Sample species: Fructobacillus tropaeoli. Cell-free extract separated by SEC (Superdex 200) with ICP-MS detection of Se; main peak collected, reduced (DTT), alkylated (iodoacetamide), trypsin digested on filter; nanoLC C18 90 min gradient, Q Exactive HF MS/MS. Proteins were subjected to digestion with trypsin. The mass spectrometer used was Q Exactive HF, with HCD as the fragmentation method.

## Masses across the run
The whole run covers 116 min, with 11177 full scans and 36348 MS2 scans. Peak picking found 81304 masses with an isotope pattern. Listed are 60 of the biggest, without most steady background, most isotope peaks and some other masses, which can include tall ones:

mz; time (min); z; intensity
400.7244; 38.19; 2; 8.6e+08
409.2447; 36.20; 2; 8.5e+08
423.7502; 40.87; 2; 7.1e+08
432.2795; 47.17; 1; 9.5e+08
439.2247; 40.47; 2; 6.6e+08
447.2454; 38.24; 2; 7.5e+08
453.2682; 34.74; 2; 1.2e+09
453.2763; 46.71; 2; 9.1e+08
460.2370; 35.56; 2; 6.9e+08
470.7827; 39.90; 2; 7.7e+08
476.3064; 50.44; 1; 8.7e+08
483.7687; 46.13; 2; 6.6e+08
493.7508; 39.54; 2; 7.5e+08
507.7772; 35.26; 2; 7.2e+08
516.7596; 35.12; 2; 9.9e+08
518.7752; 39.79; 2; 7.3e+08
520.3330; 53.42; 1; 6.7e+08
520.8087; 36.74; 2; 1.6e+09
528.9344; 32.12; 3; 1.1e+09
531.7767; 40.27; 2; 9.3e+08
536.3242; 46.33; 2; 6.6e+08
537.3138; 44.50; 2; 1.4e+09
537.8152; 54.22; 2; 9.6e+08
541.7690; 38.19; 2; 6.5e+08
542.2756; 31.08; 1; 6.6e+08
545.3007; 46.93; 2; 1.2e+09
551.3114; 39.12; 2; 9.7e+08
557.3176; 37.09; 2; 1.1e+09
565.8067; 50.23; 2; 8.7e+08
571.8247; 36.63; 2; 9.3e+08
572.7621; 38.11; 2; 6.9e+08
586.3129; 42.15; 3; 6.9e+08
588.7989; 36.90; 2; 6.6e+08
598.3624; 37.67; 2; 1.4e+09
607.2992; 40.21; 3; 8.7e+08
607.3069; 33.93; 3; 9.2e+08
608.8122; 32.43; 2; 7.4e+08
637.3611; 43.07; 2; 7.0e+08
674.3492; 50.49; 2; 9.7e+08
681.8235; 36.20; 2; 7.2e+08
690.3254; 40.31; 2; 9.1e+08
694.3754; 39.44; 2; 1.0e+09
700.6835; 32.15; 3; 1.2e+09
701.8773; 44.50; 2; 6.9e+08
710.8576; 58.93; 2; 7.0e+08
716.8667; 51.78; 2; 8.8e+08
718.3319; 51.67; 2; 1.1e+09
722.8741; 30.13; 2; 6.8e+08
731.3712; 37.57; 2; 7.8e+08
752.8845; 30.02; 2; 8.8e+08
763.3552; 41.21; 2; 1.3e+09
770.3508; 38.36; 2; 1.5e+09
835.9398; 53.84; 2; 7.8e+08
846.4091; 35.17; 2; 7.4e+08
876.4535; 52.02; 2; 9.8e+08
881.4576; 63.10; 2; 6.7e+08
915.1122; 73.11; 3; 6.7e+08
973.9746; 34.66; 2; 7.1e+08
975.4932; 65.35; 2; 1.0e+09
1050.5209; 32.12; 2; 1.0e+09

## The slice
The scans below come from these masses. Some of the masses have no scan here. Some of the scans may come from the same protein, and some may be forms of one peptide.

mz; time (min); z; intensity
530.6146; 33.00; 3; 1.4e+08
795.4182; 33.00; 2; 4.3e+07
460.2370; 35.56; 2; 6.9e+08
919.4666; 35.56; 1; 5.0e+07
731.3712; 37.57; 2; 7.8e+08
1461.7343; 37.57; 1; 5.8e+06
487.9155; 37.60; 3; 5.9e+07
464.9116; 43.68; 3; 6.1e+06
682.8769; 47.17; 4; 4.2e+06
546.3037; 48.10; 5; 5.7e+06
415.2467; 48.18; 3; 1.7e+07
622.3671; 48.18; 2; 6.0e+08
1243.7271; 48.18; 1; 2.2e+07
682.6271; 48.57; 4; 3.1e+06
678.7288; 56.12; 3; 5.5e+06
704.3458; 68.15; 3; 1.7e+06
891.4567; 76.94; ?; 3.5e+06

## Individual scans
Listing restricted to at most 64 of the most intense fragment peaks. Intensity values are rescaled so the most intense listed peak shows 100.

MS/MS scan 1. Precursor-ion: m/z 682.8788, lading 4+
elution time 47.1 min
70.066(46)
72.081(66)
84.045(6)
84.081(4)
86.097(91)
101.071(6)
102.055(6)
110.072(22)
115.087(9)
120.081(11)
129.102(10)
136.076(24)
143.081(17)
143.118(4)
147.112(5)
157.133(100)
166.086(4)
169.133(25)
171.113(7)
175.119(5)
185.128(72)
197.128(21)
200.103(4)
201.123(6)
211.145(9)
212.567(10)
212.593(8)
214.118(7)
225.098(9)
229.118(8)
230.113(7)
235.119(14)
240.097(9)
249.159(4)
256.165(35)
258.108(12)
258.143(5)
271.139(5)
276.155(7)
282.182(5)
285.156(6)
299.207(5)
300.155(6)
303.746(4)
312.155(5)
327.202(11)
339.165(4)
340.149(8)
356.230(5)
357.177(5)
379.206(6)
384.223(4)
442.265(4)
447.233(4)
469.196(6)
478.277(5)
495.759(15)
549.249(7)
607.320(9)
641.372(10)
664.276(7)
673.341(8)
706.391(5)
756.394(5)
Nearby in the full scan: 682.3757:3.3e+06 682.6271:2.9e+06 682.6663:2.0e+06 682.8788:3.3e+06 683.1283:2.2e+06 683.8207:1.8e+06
Interpreted peaks: no assignments
Putative IDs: no reliable match

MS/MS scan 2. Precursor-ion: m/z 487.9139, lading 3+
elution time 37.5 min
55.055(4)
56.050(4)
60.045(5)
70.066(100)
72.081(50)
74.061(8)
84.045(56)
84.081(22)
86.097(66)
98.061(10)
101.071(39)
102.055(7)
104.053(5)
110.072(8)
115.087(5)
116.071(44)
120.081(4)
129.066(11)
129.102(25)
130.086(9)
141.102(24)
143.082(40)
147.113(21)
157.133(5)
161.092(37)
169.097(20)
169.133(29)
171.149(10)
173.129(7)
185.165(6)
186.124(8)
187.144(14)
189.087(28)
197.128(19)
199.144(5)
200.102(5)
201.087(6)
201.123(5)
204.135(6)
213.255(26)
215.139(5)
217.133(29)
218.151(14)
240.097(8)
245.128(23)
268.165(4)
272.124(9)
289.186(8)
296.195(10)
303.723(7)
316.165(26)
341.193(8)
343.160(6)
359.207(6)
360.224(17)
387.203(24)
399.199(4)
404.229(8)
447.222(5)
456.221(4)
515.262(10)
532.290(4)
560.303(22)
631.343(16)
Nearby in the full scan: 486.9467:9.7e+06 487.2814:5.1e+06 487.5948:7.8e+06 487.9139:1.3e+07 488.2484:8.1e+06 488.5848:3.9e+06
Interpreted peaks: 147.113 y1 | 74.061 y1++ | 218.151 y2 | 289.186 y3 | 360.224 y4 | 560.303 y6 | 631.343 y7 | 189.087 b2 | 129.102 y1-H2O | 130.086 y1-NH3 | 201.123 y2-NH3 | 60.045 a1 | 161.092 a2 | 272.124 AAE internal | 316.165 PFA internal | 343.160 AAEA internal | 387.203 PFAA internal | 399.199 AAQQ internal | 515.262 PFAAQ internal | 70.066 imm(P) | 84.045 imm(E-H2O) | 84.081 imm(K-NH3) | 101.071 imm(Q) | 102.055 imm(E) | 120.081 imm(F)
Putative IDs:
#1 STPFAAQQAAEAAAK [0.99]
From: Small ribosomal subunit protein uS11 (rpsK, A0A3F3H9W2)

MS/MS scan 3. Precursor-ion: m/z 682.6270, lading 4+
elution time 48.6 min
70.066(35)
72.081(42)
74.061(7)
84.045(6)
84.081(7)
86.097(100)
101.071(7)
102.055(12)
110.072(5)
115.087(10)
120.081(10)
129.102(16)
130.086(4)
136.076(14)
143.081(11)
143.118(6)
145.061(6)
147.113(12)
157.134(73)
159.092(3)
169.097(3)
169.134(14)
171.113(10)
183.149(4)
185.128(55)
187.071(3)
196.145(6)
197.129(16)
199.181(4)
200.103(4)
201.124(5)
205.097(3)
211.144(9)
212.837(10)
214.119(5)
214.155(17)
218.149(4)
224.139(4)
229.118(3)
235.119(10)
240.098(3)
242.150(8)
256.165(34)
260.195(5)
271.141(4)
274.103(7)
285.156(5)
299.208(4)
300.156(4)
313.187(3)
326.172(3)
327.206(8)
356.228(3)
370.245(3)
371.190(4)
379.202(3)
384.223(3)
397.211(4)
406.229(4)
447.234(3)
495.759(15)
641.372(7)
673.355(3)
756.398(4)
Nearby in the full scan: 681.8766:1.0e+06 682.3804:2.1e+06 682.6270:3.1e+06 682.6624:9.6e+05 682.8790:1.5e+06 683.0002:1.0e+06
Interpreted peaks: no assignments
Putative IDs: unidentified

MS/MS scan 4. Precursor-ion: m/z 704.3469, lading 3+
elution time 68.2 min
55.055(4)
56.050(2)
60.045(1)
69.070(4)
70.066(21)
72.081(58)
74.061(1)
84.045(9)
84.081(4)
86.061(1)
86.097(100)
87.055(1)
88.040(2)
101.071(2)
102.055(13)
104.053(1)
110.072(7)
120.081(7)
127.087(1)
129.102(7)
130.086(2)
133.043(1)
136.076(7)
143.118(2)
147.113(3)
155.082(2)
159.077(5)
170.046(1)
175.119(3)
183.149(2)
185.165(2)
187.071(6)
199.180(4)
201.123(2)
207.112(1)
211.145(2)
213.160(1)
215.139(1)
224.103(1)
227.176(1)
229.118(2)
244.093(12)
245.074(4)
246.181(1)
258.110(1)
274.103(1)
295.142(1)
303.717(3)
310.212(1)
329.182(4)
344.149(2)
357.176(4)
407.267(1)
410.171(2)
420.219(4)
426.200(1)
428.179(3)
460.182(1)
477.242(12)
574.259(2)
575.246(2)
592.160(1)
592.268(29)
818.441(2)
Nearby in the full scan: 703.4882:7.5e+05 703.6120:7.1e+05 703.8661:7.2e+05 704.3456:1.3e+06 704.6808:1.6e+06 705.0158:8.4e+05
Interpreted peaks: no assignments
Putative IDs: unassigned

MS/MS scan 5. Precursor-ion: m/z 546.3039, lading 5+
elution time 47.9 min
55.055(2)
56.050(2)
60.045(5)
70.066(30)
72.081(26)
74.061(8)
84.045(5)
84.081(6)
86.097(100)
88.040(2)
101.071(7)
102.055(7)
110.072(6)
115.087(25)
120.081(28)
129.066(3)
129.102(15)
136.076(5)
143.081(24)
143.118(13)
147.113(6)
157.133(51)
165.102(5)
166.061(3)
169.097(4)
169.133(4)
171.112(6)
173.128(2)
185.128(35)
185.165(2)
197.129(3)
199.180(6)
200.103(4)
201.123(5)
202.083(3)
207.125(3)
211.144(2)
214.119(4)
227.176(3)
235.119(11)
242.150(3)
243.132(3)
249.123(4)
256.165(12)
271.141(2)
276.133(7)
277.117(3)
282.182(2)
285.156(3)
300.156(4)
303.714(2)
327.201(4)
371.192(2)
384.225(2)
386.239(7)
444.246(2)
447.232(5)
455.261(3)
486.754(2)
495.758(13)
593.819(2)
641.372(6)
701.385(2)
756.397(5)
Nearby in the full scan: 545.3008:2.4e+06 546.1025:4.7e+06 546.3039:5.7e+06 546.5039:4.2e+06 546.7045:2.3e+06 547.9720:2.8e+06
Interpreted peaks: no assignments
Putative IDs: none found

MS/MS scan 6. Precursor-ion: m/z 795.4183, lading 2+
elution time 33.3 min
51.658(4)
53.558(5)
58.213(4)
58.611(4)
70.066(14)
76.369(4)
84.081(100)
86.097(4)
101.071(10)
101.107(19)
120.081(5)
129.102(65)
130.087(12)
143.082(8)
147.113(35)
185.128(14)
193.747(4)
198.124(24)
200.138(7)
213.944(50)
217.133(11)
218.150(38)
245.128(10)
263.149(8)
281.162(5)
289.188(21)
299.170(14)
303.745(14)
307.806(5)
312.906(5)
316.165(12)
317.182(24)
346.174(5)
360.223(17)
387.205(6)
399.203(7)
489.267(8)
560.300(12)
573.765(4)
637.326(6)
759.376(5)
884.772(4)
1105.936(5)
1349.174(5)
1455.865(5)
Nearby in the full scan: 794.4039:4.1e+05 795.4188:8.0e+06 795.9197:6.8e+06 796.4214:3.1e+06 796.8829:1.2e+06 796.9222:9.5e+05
Compared with scan 2, the neutral mass is about 128.10 Da heavier. Shared peaks include that scan's y1, y2, y3, y4 and y6. Moved by the same mass: scan 2's b2 to 317.182 (b3 here).
Interpreted peaks: 147.113 y1 | 218.150 y2 | 289.188 y3 | 360.223 y4 | 489.267 y5 | 560.300 y6 | 637.326 y13++ | 317.182 b3 | 129.102 y1-H2O | 130.087 y1-NH3 | 200.138 y2-H2O | 198.124 b2-H2O | 299.170 b3-H2O | 101.107 a1 | 316.165 PFA internal | 346.174 TPF internal | 387.205 PFAA internal | 70.066 imm(P) | 84.081 imm(K-NH3) | 101.071 imm(Q) | 120.081 imm(F)
Putative IDs:
#1 KSTPFAAQQAAEAAAK [0.90]
From: Small ribosomal subunit protein uS11 (rpsK, A0A3F3H9W2)

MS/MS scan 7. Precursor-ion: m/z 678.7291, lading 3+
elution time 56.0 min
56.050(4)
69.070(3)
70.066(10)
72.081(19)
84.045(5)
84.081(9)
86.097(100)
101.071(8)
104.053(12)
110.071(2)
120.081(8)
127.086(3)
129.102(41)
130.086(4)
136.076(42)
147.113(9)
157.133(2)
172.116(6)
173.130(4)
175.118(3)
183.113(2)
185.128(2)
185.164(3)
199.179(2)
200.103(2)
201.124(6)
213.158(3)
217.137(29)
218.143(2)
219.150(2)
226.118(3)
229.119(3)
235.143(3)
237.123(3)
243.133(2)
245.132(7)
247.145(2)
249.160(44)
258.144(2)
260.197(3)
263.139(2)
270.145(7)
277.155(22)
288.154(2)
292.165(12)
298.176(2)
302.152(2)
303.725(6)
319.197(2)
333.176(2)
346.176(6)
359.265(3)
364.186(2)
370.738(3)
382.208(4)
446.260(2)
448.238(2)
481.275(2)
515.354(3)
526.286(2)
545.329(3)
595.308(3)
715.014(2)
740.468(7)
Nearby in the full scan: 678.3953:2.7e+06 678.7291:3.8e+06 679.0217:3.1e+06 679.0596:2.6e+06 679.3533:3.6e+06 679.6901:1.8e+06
Interpreted peaks: 147.113 y1 | 260.197 y2 | 359.265 y3 | 515.354 y5 | 740.468 y7 | 370.738 y7++ | 277.155 b2 | 129.102 y1-H2O | 130.086 y1-NH3 | 249.160 a2 | 173.130 VT-CO internal | 183.113 VT-H2O internal | 185.164 VI-CO internal | 201.124 VT internal | 213.158 VI internal | 226.118 PQ internal | 229.119 LD internal | 235.143 YV-CO internal | 263.139 YV internal | 292.165 YK internal | 298.176 PSI internal | 346.176 YVT-H2O internal | 364.186 YVT internal | 382.208 PQGV internal | 481.275 PQGVV internal | 526.286 PSILD internal | 70.066 imm(P) | 72.081 imm(V) | 84.045 imm(Q-NH3) | 84.081 imm(K-NH3) | 86.097 imm(L/I) | 101.071 imm(Q) | 136.076 imm(Y)
Putative IDs:
#1 IYVTYKPSILDPQGVVIK via the M+1 peak [0.20]
#2 QIAAPVVLEELRPATIADK [0.15]
#3 another sequence or form [0.65]
Probable second peptide in the scan: MLGSLQMFEATK [z=2] - 245.132 b2 | 302.152 b3 | 319.197 y3 | 448.238 y4 | 595.308 y5

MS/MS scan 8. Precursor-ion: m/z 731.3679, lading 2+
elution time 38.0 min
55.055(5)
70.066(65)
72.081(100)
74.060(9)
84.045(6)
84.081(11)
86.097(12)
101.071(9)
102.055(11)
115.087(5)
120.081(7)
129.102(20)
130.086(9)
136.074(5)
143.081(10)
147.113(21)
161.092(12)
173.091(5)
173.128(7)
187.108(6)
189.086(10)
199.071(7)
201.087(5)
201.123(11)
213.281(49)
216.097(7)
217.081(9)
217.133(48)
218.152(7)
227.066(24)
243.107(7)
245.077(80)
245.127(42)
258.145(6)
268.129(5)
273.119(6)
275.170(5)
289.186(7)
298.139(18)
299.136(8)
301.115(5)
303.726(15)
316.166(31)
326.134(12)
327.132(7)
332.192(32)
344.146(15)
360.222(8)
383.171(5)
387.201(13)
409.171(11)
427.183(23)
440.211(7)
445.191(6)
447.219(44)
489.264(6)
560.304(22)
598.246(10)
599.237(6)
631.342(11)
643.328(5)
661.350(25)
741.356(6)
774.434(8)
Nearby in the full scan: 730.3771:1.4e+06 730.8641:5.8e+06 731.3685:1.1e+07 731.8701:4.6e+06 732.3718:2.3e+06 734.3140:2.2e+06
The same neutral mass as scan 2, at another charge and at about the same time. The peaks in common include that scan's b2, y1, y2, y3, y4, y6 and y7.
Interpreted peaks: 147.113 y1 | 218.152 y2 | 289.186 y3 | 360.222 y4 | 489.264 y5 | 560.304 y6 | 631.342 y7 | 189.086 b2 | 129.102 y1-H2O | 130.086 y1-NH3 | 201.123 y2-NH3 | 268.129 b3-H2O | 161.092 a2 | 258.145 a3 | 316.166 PFA internal | 387.201 PFAA internal | 70.066 imm(P) | 74.060 imm(T) | 84.045 imm(E-H2O) | 84.081 imm(K-NH3) | 101.071 imm(Q) | 102.055 imm(E) | 120.081 imm(F)
Putative IDs:
#1 STPFAAQQAAEAAAK [0.99]
From: Small ribosomal subunit protein uS11 (rpsK, A0A3F3H9W2)

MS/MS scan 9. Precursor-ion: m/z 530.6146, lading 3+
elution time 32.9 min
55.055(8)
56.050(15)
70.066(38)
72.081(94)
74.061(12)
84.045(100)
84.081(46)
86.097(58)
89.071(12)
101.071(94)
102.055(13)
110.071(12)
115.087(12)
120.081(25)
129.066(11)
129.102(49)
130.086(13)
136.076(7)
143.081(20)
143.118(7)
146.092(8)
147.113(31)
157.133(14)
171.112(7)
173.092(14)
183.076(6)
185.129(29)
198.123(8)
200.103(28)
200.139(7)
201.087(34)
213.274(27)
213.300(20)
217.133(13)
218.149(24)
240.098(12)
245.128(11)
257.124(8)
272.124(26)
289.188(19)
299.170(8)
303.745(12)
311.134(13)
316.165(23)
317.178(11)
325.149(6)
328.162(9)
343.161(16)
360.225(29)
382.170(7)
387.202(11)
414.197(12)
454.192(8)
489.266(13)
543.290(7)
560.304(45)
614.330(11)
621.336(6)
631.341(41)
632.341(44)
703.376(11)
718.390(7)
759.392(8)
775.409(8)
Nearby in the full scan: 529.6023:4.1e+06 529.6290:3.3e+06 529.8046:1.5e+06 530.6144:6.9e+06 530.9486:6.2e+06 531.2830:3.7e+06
Same neutral mass as scan 6, at another charge and at about the same time. Shared peaks include scan 6's b3, y1, y2, y3, y4, y5 and y6.
Interpreted peaks: 147.113 y1 | 74.061 y1++ | 218.149 y2 | 289.188 y3 | 360.225 y4 | 489.266 y5 | 560.304 y6 | 631.341 y7 | 759.392 y8 | 317.178 b3 | 632.341 b6 | 703.376 b7 | 129.102 y1-H2O | 130.086 y1-NH3 | 200.139 y2-H2O | 198.123 b2-H2O | 299.170 b3-H2O | 543.290 b5-H2O | 614.330 b6-H2O | 272.124 AAE internal | 316.165 PFA internal | 328.162 AQQ internal | 343.161 AAEA internal | 387.202 PFAA internal | 70.066 imm(P) | 84.045 imm(E-H2O) | 84.081 imm(K-NH3) | 101.071 imm(Q) | 102.055 imm(E) | 120.081 imm(F)
Putative IDs:
#1 KSTPFAAQQAAEAAAK [0.99]
From: Small ribosomal subunit protein uS11 (rpsK, A0A3F3H9W2)

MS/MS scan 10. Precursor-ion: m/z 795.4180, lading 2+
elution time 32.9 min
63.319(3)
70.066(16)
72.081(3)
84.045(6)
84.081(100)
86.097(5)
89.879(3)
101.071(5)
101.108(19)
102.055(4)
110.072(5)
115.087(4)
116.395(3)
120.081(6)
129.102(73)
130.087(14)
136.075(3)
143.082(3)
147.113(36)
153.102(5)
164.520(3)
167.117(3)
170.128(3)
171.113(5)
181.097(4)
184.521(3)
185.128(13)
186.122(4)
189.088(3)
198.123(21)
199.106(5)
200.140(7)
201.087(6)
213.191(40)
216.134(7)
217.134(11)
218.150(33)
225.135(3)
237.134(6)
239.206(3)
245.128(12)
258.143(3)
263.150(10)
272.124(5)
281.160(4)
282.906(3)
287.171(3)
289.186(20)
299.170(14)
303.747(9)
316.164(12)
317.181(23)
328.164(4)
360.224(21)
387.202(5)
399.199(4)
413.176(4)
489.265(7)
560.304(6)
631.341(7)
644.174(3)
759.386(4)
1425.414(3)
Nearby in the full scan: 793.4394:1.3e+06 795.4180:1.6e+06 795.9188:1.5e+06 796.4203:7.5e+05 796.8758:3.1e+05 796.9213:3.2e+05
Same neutral mass as scan 9, at another charge and at about the same time. The peaks in common include that scan's b3, y1, y2, y3, y4, y5, y6 and y7.
Interpreted peaks: 147.113 y1 | 218.150 y2 | 289.186 y3 | 360.224 y4 | 489.265 y5 | 560.304 y6 | 631.341 y7 | 216.134 b2 | 317.181 b3 | 129.102 y1-H2O | 130.087 y1-NH3 | 200.140 y2-H2O | 198.123 b2-H2O | 199.106 b2-NH3 | 299.170 b3-H2O | 101.108 a1 | 272.124 AAE internal | 316.164 PFA internal | 387.202 PFAA internal | 399.199 AAQQ internal | 70.066 imm(P) | 84.045 imm(E-H2O) | 84.081 imm(K-NH3) | 101.071 imm(Q) | 102.055 imm(E) | 120.081 imm(F)
Putative IDs:
#1 KSTPFAAQQAAEAAAK [0.99]
From: Small ribosomal subunit protein uS11 (rpsK, A0A3F3H9W2)

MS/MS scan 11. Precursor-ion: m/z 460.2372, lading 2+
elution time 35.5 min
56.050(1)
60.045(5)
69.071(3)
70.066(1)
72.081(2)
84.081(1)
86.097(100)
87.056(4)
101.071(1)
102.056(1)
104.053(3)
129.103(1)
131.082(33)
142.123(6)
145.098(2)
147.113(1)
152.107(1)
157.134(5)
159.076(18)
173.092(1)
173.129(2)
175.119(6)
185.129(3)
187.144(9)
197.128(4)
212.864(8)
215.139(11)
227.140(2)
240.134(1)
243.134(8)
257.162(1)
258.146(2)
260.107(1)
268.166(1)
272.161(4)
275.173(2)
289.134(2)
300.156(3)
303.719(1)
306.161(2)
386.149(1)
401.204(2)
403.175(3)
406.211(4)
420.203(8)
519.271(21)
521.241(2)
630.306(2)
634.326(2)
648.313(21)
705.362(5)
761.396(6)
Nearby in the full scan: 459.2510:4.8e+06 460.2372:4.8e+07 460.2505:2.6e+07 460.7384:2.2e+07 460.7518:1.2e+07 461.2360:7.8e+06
Interpreted peaks: 175.119 y1 | 306.161 y2 | 420.203 y3 | 519.271 y4 | 648.313 y5 | 761.396 y6 | 159.076 b2 | 272.161 b3 | 401.204 b4 | 289.134 y2-NH3 | 403.175 y3-NH3 | 630.306 y5-H2O | 60.045 a1 | 131.082 a2 | 157.134 AL-CO internal | 185.129 AL internal | 243.134 LE internal | 72.081 imm(V) | 86.097 imm(L/I) | 87.056 imm(N) | 102.056 imm(E) | 104.053 imm(M)
Putative IDs:
#1 SALEVNMR [0.99]
From: Small ribosomal subunit protein uS11 (rpsK, A0A3F3H9W2)
Probable second peptide in the scan: ITALDMQK [z=2] - 147.113 y1 | 215.139 b2 | 275.173 y2 | 406.211 y3 | 521.241 y4 | 634.326 y5 | 705.362 y6

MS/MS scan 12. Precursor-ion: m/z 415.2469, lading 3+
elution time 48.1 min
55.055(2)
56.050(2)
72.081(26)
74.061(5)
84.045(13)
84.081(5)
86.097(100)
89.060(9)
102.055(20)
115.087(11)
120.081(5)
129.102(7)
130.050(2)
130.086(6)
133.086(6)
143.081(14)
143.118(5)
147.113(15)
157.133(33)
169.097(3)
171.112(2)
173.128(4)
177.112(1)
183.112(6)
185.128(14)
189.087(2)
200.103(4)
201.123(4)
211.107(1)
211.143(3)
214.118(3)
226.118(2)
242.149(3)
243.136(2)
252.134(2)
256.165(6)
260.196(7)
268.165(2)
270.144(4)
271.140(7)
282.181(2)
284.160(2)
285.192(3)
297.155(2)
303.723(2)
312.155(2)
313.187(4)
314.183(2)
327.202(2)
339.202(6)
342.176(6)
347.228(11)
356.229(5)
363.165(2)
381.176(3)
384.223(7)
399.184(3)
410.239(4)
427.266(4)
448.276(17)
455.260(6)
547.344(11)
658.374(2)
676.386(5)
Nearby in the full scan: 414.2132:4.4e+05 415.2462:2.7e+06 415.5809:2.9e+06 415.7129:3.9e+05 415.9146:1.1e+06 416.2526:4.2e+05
Interpreted peaks: 147.113 y1 | 74.061 y1++ | 260.196 y2 | 347.228 y3 | 448.276 y4 | 547.344 y5 | 676.386 y6 | 185.128 b2 | 256.165 b3 | 327.202 b4 | 455.260 b6 | 129.102 y1-H2O | 130.086 y1-NH3 | 658.374 y6-H2O | 157.133 a2 | 427.266 a6 | 115.087 AA-CO internal | 143.081 AA internal | 143.118 GL-CO internal | 171.112 GL internal | 173.128 VT-CO internal | 183.112 VT-H2O internal | 189.087 TS internal | 200.103 AAG internal | 201.123 VT internal | 214.118 AAA internal | 242.149 AGL internal | 243.136 LE internal | 271.140 AAAG internal | 313.187 AAGL internal | 72.081 imm(V) | 84.045 imm(E-H2O) | 84.081 imm(K-NH3) | 86.097 imm(L/I) | 102.055 imm(E)
Putative IDs:
#1 ALAAAGLEVTSIK [0.99]
From: Small ribosomal subunit protein uS11 (rpsK, A0A3F3H9W2)

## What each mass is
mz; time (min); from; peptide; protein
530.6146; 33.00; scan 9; KSTPFAAQQAAEAAAK; rpsK
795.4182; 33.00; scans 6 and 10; KSTPFAAQQAAEAAAK; rpsK
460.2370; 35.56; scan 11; SALEVNMR; rpsK
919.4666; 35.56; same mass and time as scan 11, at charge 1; SALEVNMR; rpsK
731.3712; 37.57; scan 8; STPFAAQQAAEAAAK; rpsK
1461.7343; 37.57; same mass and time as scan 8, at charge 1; STPFAAQQAAEAAAK; rpsK
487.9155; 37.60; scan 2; STPFAAQQAAEAAAK; rpsK
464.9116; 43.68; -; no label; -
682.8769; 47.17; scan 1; no label; -
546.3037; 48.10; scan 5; no label; -
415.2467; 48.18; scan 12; ALAAAGLEVTSIK; rpsK
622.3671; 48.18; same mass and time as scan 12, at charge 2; ALAAAGLEVTSIK; rpsK
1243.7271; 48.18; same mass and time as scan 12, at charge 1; ALAAAGLEVTSIK; rpsK
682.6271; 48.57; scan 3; no label; -
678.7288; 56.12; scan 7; IYVTYKPSILDPQGVVIK via the M+1 peak (only a guess); -
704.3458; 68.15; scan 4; no label; -
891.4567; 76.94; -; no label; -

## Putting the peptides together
- Scans 2, 6, 8, 9, 10, 11 and 12: 4 peptides of Small ribosomal subunit protein uS11 (rpsK, A0A3F3H9W2). These scans cover residues 56-79 and 98-110 of its 128 residues.